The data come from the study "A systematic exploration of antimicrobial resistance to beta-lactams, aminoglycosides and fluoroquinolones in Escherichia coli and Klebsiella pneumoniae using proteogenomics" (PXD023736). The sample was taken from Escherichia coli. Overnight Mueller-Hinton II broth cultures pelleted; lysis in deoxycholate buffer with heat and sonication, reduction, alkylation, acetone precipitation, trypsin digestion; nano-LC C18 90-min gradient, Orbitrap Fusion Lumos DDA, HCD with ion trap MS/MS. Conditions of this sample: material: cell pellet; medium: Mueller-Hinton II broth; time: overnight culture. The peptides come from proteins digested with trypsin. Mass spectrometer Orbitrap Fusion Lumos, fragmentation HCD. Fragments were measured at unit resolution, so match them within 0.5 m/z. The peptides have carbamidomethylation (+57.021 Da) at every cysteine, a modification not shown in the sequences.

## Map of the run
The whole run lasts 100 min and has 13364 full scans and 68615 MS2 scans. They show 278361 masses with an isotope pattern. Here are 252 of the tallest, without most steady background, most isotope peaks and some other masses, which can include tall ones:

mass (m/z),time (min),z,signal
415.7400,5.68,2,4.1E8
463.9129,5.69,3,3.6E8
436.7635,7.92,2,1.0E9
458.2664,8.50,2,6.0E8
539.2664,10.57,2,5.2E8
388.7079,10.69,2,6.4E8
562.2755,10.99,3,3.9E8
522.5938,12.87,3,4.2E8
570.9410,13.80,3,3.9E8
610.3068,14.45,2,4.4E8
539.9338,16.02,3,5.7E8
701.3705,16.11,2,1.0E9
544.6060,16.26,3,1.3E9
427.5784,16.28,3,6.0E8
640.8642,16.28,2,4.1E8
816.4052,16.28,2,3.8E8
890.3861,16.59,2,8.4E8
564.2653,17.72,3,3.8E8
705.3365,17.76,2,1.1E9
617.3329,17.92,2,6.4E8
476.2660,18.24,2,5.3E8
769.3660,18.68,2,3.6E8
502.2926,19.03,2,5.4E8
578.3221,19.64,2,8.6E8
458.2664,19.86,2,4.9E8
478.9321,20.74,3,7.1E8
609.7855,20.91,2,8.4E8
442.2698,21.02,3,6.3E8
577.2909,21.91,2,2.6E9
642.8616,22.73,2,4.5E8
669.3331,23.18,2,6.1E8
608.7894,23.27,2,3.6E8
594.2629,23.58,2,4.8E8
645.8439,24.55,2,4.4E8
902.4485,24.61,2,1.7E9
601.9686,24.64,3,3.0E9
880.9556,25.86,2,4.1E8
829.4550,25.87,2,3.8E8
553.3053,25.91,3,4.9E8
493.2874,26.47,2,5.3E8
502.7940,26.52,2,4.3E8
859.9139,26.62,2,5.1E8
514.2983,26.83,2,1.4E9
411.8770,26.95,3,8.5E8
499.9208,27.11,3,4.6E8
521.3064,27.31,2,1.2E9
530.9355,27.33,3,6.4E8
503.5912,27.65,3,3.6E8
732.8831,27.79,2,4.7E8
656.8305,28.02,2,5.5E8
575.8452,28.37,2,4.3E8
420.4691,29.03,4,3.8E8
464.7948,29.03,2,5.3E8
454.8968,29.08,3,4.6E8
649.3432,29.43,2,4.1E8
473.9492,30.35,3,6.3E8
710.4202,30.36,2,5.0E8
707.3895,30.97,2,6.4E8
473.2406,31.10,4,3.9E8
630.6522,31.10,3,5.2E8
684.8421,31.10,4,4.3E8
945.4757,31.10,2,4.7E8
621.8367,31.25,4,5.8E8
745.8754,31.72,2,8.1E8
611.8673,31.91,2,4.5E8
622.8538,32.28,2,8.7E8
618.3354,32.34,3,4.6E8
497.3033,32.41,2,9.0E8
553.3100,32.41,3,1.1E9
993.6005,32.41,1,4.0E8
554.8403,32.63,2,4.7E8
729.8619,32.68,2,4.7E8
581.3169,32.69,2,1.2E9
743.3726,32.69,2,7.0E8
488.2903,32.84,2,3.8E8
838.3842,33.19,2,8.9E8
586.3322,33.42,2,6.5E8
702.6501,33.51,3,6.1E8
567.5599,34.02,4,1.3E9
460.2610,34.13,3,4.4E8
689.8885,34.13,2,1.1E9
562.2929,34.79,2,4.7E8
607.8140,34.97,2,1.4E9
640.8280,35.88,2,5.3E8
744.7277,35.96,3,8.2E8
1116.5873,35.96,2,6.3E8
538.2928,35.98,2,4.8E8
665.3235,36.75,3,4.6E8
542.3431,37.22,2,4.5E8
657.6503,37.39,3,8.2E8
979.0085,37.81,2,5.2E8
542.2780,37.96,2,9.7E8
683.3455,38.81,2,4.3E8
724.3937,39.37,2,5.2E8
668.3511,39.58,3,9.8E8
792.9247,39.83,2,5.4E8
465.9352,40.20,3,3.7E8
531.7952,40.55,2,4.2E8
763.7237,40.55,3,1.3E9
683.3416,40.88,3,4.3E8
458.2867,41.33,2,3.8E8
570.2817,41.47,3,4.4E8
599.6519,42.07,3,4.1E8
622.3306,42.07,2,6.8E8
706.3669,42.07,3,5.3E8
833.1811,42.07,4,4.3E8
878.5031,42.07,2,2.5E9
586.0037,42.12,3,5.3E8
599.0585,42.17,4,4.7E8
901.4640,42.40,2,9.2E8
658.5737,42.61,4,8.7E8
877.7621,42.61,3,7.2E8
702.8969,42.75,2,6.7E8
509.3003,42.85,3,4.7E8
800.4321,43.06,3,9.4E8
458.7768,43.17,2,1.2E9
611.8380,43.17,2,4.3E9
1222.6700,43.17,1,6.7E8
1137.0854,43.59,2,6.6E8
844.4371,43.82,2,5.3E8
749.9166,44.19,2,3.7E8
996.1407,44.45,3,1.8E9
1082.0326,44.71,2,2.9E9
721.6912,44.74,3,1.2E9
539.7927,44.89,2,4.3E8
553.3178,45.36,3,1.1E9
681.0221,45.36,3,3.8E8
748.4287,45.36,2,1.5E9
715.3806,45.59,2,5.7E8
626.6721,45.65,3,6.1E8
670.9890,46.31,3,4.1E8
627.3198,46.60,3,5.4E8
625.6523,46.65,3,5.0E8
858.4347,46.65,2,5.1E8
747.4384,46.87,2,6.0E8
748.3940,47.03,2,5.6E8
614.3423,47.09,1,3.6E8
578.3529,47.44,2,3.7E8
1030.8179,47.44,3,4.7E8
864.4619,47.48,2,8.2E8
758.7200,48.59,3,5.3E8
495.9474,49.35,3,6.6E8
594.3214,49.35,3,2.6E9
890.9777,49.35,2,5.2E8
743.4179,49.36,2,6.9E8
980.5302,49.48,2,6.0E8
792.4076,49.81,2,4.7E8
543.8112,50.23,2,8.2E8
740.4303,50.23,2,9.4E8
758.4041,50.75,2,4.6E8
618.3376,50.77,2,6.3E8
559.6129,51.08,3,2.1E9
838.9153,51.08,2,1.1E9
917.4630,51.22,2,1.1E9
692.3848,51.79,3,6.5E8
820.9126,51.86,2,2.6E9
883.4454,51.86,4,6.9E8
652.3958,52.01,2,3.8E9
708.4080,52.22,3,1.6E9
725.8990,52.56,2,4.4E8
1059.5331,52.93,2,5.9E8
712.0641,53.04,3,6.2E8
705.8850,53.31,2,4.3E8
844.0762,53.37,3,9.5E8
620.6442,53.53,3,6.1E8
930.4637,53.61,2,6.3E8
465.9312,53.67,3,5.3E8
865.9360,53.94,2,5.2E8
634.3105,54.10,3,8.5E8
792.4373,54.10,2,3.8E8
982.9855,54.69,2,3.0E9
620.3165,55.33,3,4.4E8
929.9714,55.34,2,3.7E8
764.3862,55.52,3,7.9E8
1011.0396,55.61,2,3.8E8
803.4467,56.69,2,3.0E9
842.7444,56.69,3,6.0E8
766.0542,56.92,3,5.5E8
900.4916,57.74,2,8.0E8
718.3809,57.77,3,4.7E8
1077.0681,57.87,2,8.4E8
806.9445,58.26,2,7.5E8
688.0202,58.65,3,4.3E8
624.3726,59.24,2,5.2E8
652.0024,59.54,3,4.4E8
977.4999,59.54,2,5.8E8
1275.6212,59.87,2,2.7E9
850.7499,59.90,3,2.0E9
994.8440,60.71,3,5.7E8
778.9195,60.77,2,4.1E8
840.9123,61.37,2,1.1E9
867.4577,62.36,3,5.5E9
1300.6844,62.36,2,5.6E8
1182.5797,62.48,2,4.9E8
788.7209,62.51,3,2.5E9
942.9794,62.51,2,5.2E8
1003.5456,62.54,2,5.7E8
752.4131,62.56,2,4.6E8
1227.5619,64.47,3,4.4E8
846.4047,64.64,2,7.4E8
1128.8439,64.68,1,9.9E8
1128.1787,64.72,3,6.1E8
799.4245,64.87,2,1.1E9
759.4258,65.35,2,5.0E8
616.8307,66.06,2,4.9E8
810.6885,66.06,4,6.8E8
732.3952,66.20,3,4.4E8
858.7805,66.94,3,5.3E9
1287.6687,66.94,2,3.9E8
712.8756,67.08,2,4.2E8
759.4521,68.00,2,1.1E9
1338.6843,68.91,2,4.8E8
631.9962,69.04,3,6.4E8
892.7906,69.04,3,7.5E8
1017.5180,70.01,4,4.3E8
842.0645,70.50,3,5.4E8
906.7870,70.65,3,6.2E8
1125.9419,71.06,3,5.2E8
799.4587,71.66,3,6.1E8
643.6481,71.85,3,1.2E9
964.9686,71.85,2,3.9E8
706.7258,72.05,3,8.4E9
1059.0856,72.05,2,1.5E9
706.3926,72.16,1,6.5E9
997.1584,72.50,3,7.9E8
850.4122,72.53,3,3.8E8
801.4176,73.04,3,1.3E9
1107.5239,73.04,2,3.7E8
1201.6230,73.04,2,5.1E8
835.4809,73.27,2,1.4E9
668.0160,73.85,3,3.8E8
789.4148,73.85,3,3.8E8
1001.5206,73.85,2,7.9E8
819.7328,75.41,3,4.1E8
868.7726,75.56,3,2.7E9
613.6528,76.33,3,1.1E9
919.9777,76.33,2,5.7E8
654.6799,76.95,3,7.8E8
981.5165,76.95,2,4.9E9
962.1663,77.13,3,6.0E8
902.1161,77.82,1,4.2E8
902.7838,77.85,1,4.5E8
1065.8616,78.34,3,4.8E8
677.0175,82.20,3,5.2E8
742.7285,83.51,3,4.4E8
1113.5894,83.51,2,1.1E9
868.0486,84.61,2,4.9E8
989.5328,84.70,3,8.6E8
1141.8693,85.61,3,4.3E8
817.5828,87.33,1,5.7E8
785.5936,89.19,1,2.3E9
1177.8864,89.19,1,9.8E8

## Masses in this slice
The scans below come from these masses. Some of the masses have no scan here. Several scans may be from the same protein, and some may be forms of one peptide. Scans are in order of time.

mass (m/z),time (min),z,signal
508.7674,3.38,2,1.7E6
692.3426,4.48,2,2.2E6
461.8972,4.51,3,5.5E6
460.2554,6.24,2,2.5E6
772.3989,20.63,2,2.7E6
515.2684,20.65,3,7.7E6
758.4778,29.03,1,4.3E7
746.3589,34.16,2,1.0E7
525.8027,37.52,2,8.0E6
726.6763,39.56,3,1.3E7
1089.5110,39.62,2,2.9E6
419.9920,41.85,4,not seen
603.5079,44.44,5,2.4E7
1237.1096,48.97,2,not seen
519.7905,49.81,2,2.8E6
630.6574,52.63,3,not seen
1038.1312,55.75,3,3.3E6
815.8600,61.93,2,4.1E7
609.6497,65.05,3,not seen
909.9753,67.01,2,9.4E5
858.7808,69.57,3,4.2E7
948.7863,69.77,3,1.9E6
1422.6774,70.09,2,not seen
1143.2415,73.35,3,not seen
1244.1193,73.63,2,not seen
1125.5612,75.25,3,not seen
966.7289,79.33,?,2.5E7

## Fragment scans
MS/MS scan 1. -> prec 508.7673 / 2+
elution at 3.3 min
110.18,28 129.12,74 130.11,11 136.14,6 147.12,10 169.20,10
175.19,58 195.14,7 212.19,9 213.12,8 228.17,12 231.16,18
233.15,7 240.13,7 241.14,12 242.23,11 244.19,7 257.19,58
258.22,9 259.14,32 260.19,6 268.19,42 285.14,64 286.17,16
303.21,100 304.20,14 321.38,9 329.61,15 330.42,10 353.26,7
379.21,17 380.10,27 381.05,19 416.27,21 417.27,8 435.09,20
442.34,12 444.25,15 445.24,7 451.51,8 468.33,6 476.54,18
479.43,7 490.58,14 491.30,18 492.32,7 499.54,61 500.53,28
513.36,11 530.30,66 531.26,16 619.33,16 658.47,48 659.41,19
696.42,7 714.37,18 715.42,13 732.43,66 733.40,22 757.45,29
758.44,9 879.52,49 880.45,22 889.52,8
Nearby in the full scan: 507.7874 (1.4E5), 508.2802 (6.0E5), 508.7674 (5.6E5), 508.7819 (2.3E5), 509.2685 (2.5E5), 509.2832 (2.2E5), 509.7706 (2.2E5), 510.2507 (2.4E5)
Match: HFINSDKR
Confidence in the match: 99%
Competing matches: -
Explained peaks: 175.19 -> y1, 244.19 -> y4-H2O++, 257.19 -> a2, 285.14 -> b2, 303.21 -> y2, 499.54 -> prec-H2O++, 619.33 -> y5, 696.42 -> b6-H2O, 714.37 -> b6, 732.43 -> y6, 733.40 -> y6 M+1, 879.52 -> y7, 880.45 -> y7 M+1

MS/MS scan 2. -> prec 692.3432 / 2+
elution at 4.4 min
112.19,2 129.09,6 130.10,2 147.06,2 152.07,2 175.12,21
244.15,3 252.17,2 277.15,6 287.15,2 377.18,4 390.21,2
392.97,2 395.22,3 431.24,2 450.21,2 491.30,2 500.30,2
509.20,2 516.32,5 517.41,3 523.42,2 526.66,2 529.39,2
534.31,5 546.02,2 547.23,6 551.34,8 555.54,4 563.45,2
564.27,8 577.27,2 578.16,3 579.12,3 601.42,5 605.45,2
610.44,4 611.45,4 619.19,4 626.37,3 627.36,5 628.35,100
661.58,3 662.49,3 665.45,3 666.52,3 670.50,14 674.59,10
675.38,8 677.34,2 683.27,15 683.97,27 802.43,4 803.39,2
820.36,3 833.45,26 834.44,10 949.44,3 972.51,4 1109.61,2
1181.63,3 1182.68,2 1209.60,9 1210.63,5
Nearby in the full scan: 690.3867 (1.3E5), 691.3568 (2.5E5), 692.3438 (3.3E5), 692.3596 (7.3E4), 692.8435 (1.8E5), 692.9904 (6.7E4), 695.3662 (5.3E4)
Match: EQHRPATPYER
Confidence in the match: 99%
Competing matches: -
Explained peaks: 175.12 -> y1, 287.15 -> y2-NH3, 377.18 -> b3-H2O, 395.22 -> b3, 450.21 -> y3-NH3, 534.31 -> b4-NH3, 547.23 -> y4-NH3, 551.34 -> b4, 564.27 -> y4, 665.45 -> y5, 683.27 -> prec-H2O++, 802.43 -> b7-H2O, 820.36 -> b7, 833.45 -> y7, 834.44 -> y7 M+1, 972.51 -> y8-NH3, 1109.61 -> y9-NH3, 1181.63 -> a10, 1209.60 -> b10, 1210.63 -> b10 M+1

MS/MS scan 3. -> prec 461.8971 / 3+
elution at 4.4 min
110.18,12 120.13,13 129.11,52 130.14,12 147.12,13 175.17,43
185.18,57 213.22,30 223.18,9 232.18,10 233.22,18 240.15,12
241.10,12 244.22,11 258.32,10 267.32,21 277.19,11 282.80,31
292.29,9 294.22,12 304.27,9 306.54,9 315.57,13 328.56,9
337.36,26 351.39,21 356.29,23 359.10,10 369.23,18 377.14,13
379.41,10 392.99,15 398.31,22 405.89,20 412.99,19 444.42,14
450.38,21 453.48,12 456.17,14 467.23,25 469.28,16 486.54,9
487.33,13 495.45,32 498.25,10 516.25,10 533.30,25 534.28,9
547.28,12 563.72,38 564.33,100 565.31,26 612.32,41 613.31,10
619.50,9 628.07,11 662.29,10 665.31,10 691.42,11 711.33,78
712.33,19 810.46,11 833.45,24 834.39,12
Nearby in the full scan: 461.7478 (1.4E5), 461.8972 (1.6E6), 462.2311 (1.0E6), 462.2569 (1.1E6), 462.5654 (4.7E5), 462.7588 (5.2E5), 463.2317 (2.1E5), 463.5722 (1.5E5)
Same neutral mass as scan 2, in a different charge state and at about the same time. The peaks in common include that scan's y1, y4, y5 and y7.
Match: EQHRPATPYER
Confidence in the match: 99%
Competing matches: -
Explained peaks: 110.18 -> imm. H, 175.17 -> y1, 240.15 -> b2-H2O, 282.80 -> y4++, 304.27 -> y2, 456.17 -> prec-H2O+++, 467.23 -> y3, 495.45 -> y8++, 533.30 -> b4-H2O, 534.28 -> b4-H2O M+1, 563.72 -> y9++, 564.33 -> y4, 565.31 -> y4 M+1, 628.07 -> y10++, 665.31 -> y5, 833.45 -> y7, 834.39 -> y7 M+1

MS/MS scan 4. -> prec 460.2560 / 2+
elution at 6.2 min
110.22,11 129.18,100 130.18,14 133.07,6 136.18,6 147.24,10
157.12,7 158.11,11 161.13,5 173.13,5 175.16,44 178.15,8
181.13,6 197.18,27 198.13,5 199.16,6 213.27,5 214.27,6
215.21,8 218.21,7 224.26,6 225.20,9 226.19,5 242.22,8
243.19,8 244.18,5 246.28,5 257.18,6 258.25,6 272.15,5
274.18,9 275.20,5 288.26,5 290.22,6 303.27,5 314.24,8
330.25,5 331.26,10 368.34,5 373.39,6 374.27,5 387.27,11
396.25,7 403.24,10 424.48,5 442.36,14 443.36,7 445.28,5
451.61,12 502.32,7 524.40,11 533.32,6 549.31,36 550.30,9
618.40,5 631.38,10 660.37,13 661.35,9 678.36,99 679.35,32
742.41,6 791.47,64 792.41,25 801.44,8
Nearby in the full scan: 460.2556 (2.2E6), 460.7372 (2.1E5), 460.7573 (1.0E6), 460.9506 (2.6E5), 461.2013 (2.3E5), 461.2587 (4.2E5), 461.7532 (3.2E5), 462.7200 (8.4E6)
Match: KIESMGVR
Confidence in the match: 99%
Competing matches: -
Explained peaks: 157.12 -> y1-H2O, 158.11 -> y1-NH3, 175.16 -> y1, 214.27 -> a2, 224.26 -> b2-H2O, 225.20 -> b2-NH3, 242.22 -> b2, 257.18 -> y2-NH3, 274.18 -> y2, 314.24 -> y3-NH3, 331.26 -> y3, 387.27 -> y7-H2O++, 396.25 -> y7++, 445.28 -> y4-NH3, 451.61 -> prec-H2O++, 549.31 -> y5, 550.30 -> y5 M+1, 618.40 -> a6, 660.37 -> y6-H2O, 678.36 -> y6, 679.35 -> y6 M+1, 791.47 -> y7, 792.41 -> y7 M+1

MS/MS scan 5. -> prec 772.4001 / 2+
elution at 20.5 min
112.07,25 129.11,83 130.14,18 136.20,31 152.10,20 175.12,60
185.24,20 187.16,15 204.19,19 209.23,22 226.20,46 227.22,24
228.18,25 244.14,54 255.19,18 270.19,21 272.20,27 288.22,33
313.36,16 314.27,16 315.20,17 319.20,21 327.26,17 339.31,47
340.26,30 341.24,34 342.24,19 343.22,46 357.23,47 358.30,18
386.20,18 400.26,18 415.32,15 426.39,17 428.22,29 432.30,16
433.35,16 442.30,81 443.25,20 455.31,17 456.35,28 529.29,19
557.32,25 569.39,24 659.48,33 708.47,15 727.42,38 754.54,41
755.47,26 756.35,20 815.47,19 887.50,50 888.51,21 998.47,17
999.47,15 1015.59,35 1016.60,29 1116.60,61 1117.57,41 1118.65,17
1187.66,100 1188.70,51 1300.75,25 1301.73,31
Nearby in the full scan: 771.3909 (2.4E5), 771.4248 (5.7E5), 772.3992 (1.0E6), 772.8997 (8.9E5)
Match: DKLATQCGLDVAPR
Confidence in the match: 99%
Competing matches: -
Explained peaks: 175.12 -> y1, 226.20 -> b2-H2O, 244.14 -> b2, 255.19 -> y2-NH3, 272.20 -> y2, 339.31 -> b3-H2O, 343.22 -> y3, 357.23 -> b3, 400.26 -> a4, 428.22 -> b4, 442.30 -> y4, 443.25 -> y4 M+1, 529.29 -> b5, 557.32 -> y5, 727.42 -> y7, 887.50 -> y8, 888.51 -> y8 M+1, 998.47 -> y9-NH3, 1015.59 -> y9, 1016.60 -> y9 M+1, 1116.60 -> y10, 1117.57 -> y10 M+1, 1187.66 -> y11, 1188.70 -> y11 M+1, 1300.75 -> y12

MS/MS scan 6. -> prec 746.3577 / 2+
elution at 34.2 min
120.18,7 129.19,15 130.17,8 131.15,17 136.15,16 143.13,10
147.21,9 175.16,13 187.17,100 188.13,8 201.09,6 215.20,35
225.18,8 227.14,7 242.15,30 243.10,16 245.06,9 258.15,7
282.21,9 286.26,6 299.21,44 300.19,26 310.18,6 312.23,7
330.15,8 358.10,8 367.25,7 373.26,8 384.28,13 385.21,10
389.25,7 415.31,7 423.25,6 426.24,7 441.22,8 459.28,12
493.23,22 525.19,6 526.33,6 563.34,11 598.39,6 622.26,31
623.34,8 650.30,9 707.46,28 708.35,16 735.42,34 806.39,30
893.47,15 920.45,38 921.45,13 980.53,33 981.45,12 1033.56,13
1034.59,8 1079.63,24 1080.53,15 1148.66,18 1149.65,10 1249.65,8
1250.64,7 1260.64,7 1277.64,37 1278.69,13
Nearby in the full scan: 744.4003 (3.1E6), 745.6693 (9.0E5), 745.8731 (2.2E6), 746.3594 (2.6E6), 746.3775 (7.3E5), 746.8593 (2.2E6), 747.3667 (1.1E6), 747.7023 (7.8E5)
Match: TIEDLNAIESCAR
Confidence in the match: 99%
Competing matches: -
Explained peaks: 175.16 -> y1, 187.17 -> a2, 215.20 -> b2, 389.25 -> y3-NH3, 441.22 -> b4-H2O, 459.28 -> b4, 493.23 -> y4, 622.26 -> y5, 623.34 -> y5 M+1, 735.42 -> y6, 806.39 -> y7, 920.45 -> y8, 921.45 -> y8 M+1, 1033.56 -> y9, 1034.59 -> y9 M+1, 1148.66 -> y10, 1149.65 -> y10 M+1, 1260.64 -> y11-NH3, 1277.64 -> y11, 1278.69 -> y11 M+1

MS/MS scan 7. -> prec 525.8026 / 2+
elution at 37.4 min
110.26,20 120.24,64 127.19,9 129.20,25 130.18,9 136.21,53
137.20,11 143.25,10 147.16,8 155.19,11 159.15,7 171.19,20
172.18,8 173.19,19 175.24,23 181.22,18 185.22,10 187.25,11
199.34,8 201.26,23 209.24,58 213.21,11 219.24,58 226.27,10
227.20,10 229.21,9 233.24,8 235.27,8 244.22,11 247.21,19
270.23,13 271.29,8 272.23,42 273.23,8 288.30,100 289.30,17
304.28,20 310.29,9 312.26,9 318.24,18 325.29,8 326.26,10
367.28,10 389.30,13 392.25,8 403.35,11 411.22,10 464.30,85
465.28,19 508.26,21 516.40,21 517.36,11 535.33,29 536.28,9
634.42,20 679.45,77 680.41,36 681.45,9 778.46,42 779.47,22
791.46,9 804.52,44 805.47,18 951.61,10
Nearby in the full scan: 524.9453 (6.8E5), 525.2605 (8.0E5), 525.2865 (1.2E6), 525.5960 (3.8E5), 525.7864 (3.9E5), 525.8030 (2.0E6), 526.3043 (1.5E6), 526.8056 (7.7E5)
Match: VFGLVAPGYK
Confidence in the match: 99%
Competing matches: -
Explained peaks: 120.24 -> imm. F, 129.20 -> y1-H2O, 136.21 -> imm. Y, 147.16 -> y1, 219.24 -> a2, 229.21 -> b2-H2O, 247.21 -> b2, 304.28 -> b3, 310.29 -> y2, 367.28 -> y3, 389.30 -> a4, 464.30 -> y4, 465.28 -> y4 M+1, 516.40 -> b5, 535.33 -> y5, 536.28 -> y5 M+1, 634.42 -> y6, 804.52 -> y8, 805.47 -> y8 M+1, 951.61 -> y9

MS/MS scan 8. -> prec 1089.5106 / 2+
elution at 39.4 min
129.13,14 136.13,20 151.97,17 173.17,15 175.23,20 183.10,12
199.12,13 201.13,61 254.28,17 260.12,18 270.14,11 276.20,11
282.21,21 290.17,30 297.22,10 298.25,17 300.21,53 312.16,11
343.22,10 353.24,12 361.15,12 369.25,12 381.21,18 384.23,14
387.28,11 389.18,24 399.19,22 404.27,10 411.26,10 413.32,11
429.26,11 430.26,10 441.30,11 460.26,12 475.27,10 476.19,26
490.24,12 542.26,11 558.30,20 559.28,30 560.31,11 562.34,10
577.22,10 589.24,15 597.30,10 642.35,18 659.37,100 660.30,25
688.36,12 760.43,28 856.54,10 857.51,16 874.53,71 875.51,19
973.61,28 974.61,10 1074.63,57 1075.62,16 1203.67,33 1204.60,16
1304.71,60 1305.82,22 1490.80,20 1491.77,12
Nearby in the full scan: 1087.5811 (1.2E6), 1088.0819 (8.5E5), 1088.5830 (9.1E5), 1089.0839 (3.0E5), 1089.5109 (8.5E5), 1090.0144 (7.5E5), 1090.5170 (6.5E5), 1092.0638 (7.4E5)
Match: EAVVCEWTETVNTPSAQTR
Confidence in the match: 99%
Competing matches: -
Explained peaks: 173.17 -> a2, 175.23 -> y1, 183.10 -> b2-H2O, 201.13 -> b2, 276.20 -> y2, 282.21 -> b3-H2O, 300.21 -> b3, 381.21 -> b4-H2O, 387.28 -> y3-NH3, 399.19 -> b4, 404.27 -> y3, 475.27 -> y4, 559.28 -> b5, 560.31 -> b5 M+1, 562.34 -> y5, 642.35 -> y6-NH3, 659.37 -> y6, 660.30 -> y6 M+1, 688.36 -> b6, 760.43 -> y7, 856.54 -> y8-H2O or b7-H2O, 857.51 -> y8-NH3, 874.53 -> y8, 875.51 -> y8 M+1, 973.61 -> y9, 974.61 -> y9 M+1, 1074.63 -> y10, 1075.62 -> y10 M+1, 1203.67 -> y11, 1204.60 -> y11 M+1, 1304.71 -> y12, 1305.82 -> y12 M+1, 1490.80 -> y13, 1491.77 -> y13 M+1

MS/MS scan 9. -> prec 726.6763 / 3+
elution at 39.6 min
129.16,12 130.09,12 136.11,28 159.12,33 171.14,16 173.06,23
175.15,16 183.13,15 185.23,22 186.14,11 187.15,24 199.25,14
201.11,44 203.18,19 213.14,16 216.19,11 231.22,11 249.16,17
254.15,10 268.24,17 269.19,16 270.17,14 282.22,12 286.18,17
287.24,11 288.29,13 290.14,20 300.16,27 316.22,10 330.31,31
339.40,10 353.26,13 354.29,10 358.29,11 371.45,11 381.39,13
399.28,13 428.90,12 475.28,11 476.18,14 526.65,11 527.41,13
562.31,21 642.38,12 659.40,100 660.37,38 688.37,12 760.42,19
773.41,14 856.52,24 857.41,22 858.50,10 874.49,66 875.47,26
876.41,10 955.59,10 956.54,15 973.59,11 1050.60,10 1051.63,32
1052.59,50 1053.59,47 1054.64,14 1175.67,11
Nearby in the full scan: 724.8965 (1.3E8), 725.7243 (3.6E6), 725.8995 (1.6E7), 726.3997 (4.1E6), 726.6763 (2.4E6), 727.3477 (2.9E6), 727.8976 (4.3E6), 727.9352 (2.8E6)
The same neutral mass as scan 8, in a different charge state and at about the same time. Recurring here: scan 8's b6, y1, y4, y5, y6, y7, y8 and y9.
Match: EAVVCEWTETVNTPSAQTR
Confidence in the match: 99%
Competing matches: -
Explained peaks: 159.12 -> imm. W, 173.06 -> a2, 175.15 -> y1, 183.13 -> b2-H2O, 201.11 -> b2, 300.16 -> b3, 330.31 -> y6++, 399.28 -> b4, 475.28 -> y4, 562.31 -> y5, 642.38 -> y6-NH3, 659.40 -> y6, 660.37 -> y6 M+1, 688.37 -> b6, 760.42 -> y7, 874.49 -> y8, 875.47 -> y8 M+1, 956.54 -> y9-NH3, 973.59 -> y9

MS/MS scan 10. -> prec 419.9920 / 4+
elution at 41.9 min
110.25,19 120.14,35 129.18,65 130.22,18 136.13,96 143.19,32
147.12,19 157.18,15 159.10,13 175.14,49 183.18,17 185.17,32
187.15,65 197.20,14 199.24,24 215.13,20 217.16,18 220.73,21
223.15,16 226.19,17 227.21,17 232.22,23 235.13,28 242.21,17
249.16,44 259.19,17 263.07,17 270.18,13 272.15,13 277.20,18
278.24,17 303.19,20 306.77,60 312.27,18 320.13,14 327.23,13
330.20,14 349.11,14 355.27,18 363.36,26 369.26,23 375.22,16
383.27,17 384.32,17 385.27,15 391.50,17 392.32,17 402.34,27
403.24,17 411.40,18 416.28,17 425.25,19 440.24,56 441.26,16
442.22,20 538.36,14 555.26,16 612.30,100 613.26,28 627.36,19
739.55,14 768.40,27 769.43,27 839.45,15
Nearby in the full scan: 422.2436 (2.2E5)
Match: LKLLGVDVGGIGDAHGR
Confidence in the match: 99%
Competing matches: -
Explained peaks: 175.14 -> y1, 185.17 -> y3++, 215.13 -> y2-NH3, 232.22 -> y2, 242.21 -> b2, 306.77 -> y6++, 355.27 -> b3, 363.36 -> y7++, 369.26 -> y3, 440.24 -> y4, 441.26 -> y4 M+1, 555.26 -> y5, 612.30 -> y6, 613.26 -> y6 M+1, 739.55 -> b7, 839.45 -> y9

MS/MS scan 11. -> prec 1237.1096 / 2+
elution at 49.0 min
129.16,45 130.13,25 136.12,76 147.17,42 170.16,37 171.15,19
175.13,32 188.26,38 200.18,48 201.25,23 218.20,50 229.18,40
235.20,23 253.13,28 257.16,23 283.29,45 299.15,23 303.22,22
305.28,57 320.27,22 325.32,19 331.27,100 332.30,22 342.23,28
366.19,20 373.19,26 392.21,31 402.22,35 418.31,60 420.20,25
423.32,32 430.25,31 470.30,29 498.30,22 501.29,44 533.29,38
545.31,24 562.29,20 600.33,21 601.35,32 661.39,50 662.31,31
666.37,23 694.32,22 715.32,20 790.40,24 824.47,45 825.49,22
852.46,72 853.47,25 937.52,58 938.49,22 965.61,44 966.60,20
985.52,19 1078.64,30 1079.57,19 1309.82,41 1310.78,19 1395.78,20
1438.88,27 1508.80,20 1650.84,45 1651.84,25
Match: MAQVAVDHILGSENAFEGADLSAK
Confidence in the match: 99%
Competing matches: -
Explained peaks: 129.16 -> y1-H2O, 147.17 -> y1, 175.13 -> a2, 200.18 -> y2-H2O, 218.20 -> y2, 303.22 -> a3, 305.28 -> y3, 331.27 -> b3, 418.31 -> y4, 430.25 -> b4, 501.29 -> b5, 533.29 -> y5, 600.33 -> b6, 661.39 -> y7, 715.32 -> b7, 790.40 -> y8, 824.47 -> a8, 852.46 -> b8, 853.47 -> b8 M+1, 937.52 -> y9, 938.49 -> y9 M+1, 965.61 -> b9, 966.60 -> b9 M+1, 1078.64 -> b10, 1079.57 -> b10 M+1, 1395.78 -> y14, 1508.80 -> y15

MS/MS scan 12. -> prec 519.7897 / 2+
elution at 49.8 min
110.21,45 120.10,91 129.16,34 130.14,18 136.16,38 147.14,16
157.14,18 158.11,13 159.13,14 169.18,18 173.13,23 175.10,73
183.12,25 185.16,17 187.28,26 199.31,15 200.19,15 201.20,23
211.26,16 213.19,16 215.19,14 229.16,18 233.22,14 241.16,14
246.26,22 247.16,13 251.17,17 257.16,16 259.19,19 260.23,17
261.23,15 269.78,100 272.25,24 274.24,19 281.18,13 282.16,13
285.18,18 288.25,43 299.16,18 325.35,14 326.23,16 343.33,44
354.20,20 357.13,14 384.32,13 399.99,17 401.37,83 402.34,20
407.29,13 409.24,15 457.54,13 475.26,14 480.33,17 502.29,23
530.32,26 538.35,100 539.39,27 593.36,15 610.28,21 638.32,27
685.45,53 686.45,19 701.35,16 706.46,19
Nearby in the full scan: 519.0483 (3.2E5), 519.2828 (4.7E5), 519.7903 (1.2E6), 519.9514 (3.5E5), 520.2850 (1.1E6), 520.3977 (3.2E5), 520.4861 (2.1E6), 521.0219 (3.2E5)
Match: (-17.03)-QELFHLIR
Confidence in the match: 99%
Competing matches: -
Explained peaks: 110.21 -> imm. H, 120.10 -> imm. F, 157.14 -> y1-H2O, 175.10 -> y1, 213.19 -> a2, 241.16 -> b2, 269.78 -> y4++, 288.25 -> y2, 326.23 -> a3, 343.33 -> y5++, 354.20 -> b3, 384.32 -> y3-NH3, 401.37 -> y3, 402.34 -> y3 M+1, 538.35 -> y4, 539.39 -> y4 M+1, 638.32 -> b5, 685.45 -> y5, 686.45 -> y5 M+1

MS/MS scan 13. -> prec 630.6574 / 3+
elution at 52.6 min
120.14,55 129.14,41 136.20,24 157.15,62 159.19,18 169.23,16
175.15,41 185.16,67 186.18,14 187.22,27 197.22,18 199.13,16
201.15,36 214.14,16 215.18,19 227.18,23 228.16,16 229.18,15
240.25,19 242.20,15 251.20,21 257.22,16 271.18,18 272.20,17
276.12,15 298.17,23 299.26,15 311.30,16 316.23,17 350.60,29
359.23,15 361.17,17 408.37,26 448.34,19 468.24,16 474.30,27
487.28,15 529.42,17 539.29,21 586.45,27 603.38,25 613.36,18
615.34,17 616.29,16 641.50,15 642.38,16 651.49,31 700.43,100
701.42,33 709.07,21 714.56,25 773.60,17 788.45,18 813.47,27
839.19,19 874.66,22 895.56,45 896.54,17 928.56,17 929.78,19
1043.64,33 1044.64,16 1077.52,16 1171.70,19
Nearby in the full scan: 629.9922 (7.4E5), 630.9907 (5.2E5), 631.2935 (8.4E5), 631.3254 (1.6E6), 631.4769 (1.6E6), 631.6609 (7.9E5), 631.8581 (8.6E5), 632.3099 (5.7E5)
Match: LAMFGAQKDDLPEIWR
Confidence in the match: 99%
Competing matches: -
Explained peaks: 120.14 -> imm. F, 157.15 -> a2 or y1-H2O, 159.19 -> imm. W, 175.15 -> y1, 185.16 -> b2, 298.17 -> b3-H2O, 316.23 -> b3, 361.17 -> y2, 474.30 -> y3, 539.29 -> b10++, 586.45 -> y9++, 603.38 -> y4, 641.50 -> y10-H2O++, 700.43 -> y5, 701.42 -> y5 M+1, 709.07 -> b13++, 714.56 -> y12++, 813.47 -> y6, 928.56 -> y7, 1043.64 -> y8, 1044.64 -> y8 M+1, 1077.52 -> b10, 1171.70 -> y9

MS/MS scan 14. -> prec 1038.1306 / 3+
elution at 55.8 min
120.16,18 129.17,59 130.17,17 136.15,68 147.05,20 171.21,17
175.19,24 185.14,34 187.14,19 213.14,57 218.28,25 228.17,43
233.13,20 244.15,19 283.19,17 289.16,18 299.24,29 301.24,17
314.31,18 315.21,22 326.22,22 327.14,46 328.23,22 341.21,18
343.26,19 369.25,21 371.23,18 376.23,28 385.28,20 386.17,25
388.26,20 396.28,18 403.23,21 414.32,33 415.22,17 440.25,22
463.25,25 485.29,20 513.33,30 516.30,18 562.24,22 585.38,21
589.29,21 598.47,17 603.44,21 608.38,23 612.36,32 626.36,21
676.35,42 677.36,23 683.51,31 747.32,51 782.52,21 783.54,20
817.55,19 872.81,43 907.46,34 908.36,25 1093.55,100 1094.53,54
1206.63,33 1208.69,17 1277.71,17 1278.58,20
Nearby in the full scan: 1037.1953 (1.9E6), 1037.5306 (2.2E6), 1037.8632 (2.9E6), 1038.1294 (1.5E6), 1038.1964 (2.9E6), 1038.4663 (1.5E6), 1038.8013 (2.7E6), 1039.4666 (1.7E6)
Match: GGIVINDSCQTSDPDIYAIGECASWNNR
Confidence in the match: 90%
Competing matches: -
Explained peaks: 136.15 -> imm. Y, 175.19 -> y1, 228.17 -> b3, 289.16 -> y2, 299.24 -> a4, 327.14 -> b4, 385.28 -> y3-H2O, 403.23 -> y3, 440.25 -> b5, 589.29 -> y4, 676.35 -> y5, 677.36 -> y5 M+1, 747.32 -> y6, 907.46 -> y7, 908.36 -> y7 M+1, 1093.55 -> y9, 1094.53 -> y9 M+1, 1206.63 -> y10, 1277.71 -> y11

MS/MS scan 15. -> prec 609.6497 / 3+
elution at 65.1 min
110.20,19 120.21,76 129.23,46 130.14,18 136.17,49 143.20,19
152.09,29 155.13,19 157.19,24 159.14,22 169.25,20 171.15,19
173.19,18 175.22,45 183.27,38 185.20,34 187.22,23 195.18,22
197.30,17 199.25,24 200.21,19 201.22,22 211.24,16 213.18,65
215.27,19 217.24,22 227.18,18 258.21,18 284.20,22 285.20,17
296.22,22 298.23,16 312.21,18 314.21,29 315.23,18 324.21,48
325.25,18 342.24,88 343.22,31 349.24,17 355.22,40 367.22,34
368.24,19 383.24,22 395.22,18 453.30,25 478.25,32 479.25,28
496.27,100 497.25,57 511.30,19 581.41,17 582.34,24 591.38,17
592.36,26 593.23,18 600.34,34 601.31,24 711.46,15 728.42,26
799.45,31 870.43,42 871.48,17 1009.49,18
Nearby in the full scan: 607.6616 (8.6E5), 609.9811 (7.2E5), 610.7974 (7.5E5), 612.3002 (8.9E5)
Match: ASSGLIVDTLAAQFYDR
Confidence in the match: 90%
Competing matches: -
Explained peaks: 120.21 -> imm. F, 136.17 -> imm. Y, 157.19 -> y1-H2O, 159.14 -> b2, 175.22 -> y1, 227.18 -> y3++, 453.30 -> y3, 582.34 -> y4-H2O, 600.34 -> y4, 728.42 -> y5, 799.45 -> y6, 870.43 -> y7, 871.48 -> y7 M+1

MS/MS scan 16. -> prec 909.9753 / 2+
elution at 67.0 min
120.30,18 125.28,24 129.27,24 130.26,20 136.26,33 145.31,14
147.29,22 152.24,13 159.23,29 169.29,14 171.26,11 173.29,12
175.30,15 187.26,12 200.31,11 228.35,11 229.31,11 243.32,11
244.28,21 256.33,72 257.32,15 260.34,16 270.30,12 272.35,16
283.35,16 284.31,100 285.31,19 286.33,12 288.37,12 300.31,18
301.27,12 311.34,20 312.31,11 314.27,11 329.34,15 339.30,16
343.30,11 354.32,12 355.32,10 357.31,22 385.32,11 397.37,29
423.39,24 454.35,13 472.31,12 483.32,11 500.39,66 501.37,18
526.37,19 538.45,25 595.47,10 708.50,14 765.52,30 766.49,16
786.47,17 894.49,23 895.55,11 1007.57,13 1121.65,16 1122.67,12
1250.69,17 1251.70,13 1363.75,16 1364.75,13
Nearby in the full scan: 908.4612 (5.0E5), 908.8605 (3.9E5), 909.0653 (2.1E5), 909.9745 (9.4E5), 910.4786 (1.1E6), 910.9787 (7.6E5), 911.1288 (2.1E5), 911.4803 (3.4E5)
Match: TAPWLENLEGGIDYLK
Confidence in the match: 90%
Competing matches: -
Explained peaks: 129.27 -> y1-H2O, 136.26 -> imm. Y, 145.31 -> a2, 147.29 -> y1, 159.23 -> imm. W, 173.29 -> b2, 243.32 -> y2-NH3, 260.34 -> y2, 270.30 -> b3, 423.39 -> y3, 538.45 -> y4, 708.50 -> y6, 765.52 -> y7, 766.49 -> y7 M+1, 894.49 -> y8, 895.55 -> y8 M+1, 1007.57 -> y9, 1121.65 -> y10, 1122.67 -> y10 M+1, 1250.69 -> y11, 1251.70 -> y11 M+1, 1363.75 -> y12, 1364.75 -> y12 M+1

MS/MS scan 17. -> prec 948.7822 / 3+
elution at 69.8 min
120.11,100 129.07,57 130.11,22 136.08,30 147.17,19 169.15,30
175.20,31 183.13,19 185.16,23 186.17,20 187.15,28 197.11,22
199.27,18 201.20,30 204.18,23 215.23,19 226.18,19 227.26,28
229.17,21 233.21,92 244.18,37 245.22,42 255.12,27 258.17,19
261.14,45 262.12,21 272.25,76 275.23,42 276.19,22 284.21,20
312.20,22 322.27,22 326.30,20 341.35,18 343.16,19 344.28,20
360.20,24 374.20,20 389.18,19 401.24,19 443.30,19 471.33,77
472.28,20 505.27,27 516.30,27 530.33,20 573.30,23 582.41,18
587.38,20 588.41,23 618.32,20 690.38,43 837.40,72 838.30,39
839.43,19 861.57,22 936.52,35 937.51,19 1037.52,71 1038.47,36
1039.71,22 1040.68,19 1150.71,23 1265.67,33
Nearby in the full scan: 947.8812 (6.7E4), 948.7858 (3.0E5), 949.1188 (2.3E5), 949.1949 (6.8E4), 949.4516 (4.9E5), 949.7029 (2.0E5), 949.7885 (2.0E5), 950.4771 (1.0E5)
Match: FIEDLLDKSDAANFDITVFCEEPR
Confidence in the match: 99%
Competing matches: -
Explained peaks: 120.11 -> imm. F, 175.20 -> y1, 201.20 -> y3++, 233.21 -> a2, 261.14 -> b2, 272.25 -> y2, 401.24 -> y3, 505.27 -> b4, 530.33 -> y4, 618.32 -> b5, 690.38 -> y5, 837.40 -> y6, 838.30 -> y6 M+1, 936.52 -> y7, 937.51 -> y7 M+1, 1037.52 -> y8, 1038.47 -> y8 M+1, 1150.71 -> y9, 1265.67 -> y10

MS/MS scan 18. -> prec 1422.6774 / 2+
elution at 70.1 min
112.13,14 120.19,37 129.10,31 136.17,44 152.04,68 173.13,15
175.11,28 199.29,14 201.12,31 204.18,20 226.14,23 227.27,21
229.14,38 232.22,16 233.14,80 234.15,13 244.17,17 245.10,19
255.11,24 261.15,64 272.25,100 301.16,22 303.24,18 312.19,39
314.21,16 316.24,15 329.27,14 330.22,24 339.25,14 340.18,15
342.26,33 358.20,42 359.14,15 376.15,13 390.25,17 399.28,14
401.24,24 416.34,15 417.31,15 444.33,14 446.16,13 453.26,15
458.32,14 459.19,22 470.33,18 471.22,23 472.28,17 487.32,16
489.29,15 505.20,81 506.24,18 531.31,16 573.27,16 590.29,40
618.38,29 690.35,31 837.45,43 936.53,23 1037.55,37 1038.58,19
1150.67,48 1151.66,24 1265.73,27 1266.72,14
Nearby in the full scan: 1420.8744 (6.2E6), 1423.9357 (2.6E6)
The same neutral mass as scan 17, in a different charge state and at about the same time. The peaks in common include scan 17's y2, y3, y5, y6, y7, y8, y9 and y10.
Match: FIEDLLDKSDAANFDITVFCEEPR
Confidence in the match: 99%
Competing matches: -
Explained peaks: 175.11 -> y1, 233.14 -> a2, 255.11 -> y2-NH3, 261.15 -> b2, 272.25 -> y2, 390.25 -> b3, 401.24 -> y3, 487.32 -> b4-H2O, 505.20 -> b4, 506.24 -> b4 M+1, 618.38 -> b5, 690.35 -> y5, 837.45 -> y6, 936.53 -> y7, 1037.55 -> y8, 1038.58 -> y8 M+1, 1150.67 -> y9, 1151.66 -> y9 M+1, 1265.73 -> y10, 1266.72 -> y10 M+1

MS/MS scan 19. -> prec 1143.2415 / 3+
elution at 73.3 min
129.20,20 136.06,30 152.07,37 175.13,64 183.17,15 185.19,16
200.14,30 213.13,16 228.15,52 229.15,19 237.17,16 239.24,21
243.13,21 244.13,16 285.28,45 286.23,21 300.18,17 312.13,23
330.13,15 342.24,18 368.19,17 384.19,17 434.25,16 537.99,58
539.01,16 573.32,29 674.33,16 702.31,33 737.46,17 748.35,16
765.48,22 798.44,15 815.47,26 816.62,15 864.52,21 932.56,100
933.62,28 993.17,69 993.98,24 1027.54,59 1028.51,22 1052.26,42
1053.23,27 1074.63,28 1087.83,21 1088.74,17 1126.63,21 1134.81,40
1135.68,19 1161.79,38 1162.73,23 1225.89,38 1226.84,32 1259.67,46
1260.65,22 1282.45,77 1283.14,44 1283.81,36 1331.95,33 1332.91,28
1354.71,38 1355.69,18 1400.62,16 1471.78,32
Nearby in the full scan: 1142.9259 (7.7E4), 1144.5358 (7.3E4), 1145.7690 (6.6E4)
Match: NLGIETHVIEFAPMLMAEQ(+0.98)LDQMGGEQLRR
Confidence in the match: 40%
Competing matches: NLGIETHVIEFAPMLMAEQLDQMGGEQLRR picked at isotope +1 (confidence 30%); NLGIETHVIEFAPMLMAEQLDQ(+0.98)MGGEQLRR (confidence 10%)
Explained peaks (best match): 175.13 -> y1, 200.14 -> a2, 228.15 -> b2, 285.28 -> b3, 537.99 -> y9++, 702.31 -> y18+++, 737.46 -> a7, 748.35 -> b7-NH3, 765.48 -> b7, 798.44 -> y7-NH3, 815.47 -> y7, 816.62 -> y7 M+1, 864.52 -> b8, 1052.26 -> y18++, 1074.63 -> y9, 1161.79 -> y20++, 1225.89 -> y21++, 1282.45 -> y22++, 1331.95 -> y23++, 1400.62 -> y24++

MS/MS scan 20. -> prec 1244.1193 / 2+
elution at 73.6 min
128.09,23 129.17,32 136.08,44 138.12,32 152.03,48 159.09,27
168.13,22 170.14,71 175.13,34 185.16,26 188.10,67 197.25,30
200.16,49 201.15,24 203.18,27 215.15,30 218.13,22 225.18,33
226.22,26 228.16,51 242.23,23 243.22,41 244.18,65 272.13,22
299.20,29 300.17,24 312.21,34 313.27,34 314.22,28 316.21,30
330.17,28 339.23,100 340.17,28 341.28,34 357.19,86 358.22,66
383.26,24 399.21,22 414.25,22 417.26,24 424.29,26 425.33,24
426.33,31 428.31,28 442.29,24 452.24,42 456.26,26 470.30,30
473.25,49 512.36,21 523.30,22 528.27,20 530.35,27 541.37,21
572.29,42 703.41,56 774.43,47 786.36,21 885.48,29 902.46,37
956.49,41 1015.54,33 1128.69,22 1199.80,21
Match: ELNLADSSLSEEALIQAMVDNPK
Confidence in the match: 99%
Competing matches: -
Explained peaks: 129.17 -> y1-H2O, 215.15 -> a2, 225.18 -> b2-H2O, 243.22 -> b2, 244.18 -> y2, 339.23 -> b3-H2O, 357.19 -> b3, 442.29 -> a4, 452.24 -> b4-H2O, 456.26 -> y4-NH3, 470.30 -> b4, 473.25 -> y4, 523.30 -> b5-H2O, 541.37 -> b5, 572.29 -> y5, 703.41 -> y6, 774.43 -> y7, 885.48 -> y8-NH3, 902.46 -> y8, 1015.54 -> y9, 1128.69 -> y10, 1199.80 -> y11

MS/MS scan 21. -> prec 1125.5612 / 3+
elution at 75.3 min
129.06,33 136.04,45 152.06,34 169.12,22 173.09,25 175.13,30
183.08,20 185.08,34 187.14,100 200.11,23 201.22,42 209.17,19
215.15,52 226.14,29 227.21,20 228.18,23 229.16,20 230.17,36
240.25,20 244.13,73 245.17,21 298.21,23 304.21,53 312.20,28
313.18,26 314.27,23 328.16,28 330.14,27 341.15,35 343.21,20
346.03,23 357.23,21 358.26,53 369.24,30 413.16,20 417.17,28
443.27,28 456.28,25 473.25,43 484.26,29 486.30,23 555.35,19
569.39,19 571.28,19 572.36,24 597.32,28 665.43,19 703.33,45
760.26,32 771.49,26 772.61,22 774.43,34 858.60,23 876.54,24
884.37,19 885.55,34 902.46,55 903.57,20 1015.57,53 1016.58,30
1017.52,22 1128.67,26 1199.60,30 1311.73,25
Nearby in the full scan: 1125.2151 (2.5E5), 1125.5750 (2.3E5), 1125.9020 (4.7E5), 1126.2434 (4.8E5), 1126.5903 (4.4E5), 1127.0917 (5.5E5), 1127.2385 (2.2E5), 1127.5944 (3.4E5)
Against scan 20, this peptide measures about 887.44 Da heavier. The peaks in common include scan 20's y4, y5, y6, y7, y8, y9, y10 and y11.
Match: (-17.03)-QKEDLYKELNLADSSLSEEALIQAMVDNPK
Confidence in the match: 99%
Competing matches: -
Explained peaks: 129.06 -> y1-H2O, 136.04 -> imm. Y, 185.08 -> b3++, 226.14 -> y2-H2O, 240.25 -> b2, 244.13 -> y2, 341.15 -> a3, 358.26 -> y3, 369.24 -> b3, 456.28 -> y4-NH3 or a4, 473.25 -> y4, 484.26 -> b4, 555.35 -> y5-NH3, 572.36 -> y5, 597.32 -> b5, 703.33 -> y6, 760.26 -> b6, 774.43 -> y7, 884.37 -> y8-H2O, 902.46 -> y8, 903.57 -> y8 M+1, 1015.57 -> y9, 1016.58 -> y9 M+1, 1128.67 -> y10, 1199.60 -> y11, 1311.73 -> y12-NH3

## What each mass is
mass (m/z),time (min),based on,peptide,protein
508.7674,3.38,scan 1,HFINSDKR,nirB
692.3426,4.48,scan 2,EQHRPATPYER,nirB
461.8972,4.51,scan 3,EQHRPATPYER,nirB
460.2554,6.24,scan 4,KIESMGVR,nirB
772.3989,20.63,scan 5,DKLATQCGLDVAPR,nirB
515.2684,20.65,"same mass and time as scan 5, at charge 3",DKLATQCGLDVAPR,nirB
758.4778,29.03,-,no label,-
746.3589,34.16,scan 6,TIEDLNAIESCAR,nirB
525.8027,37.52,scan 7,VFGLVAPGYK,nirB
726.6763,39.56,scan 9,EAVVCEWTETVNTPSAQTR,a variant or close relative of nirB
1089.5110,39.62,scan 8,EAVVCEWTETVNTPSAQTR,a variant or close relative of nirB
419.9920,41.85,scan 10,LKLLGVDVGGIGDAHGR,nirB
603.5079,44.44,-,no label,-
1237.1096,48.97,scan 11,MAQVAVDHILGSENAFEGADLSAK,nirB
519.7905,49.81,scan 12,(-17.03)-QELFHLIR,nirB
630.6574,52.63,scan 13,LAMFGAQKDDLPEIWR,nirB
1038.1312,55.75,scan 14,GGIVINDSCQTSDPDIYAIGECASWNNR,nirB
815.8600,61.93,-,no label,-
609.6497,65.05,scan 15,ASSGLIVDTLAAQFYDR,sapA
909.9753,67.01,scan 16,TAPWLENLEGGIDYLK,nirB
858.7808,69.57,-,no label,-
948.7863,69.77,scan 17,FIEDLLDKSDAANFDITVFCEEPR,nirB
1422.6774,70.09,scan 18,FIEDLLDKSDAANFDITVFCEEPR,nirB
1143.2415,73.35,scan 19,NLGIETHVIEFAPMLMAEQ(+0.98)LDQMGGEQLRR (uncertain),nirB
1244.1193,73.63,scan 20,ELNLADSSLSEEALIQAMVDNPK,yfgD
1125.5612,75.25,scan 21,(-17.03)-QKEDLYKELNLADSSLSEEALIQAMVDNPK,yfgD
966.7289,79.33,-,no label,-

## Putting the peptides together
- Scans 1, 2, 3, 4, 5, 6, 7, 8, 9, 10, 11, 12, 13, 14, 16, 17, 18 and 19: 15 peptides of Nitrite reductase (NADH) large subunit (nirB, P08201) or of its close relatives.
- Scans 20 and 21: 2 peptides of Uncharacterized protein YfgD (yfgD, P76569). These scans cover residues 63-92 of its 119 residues.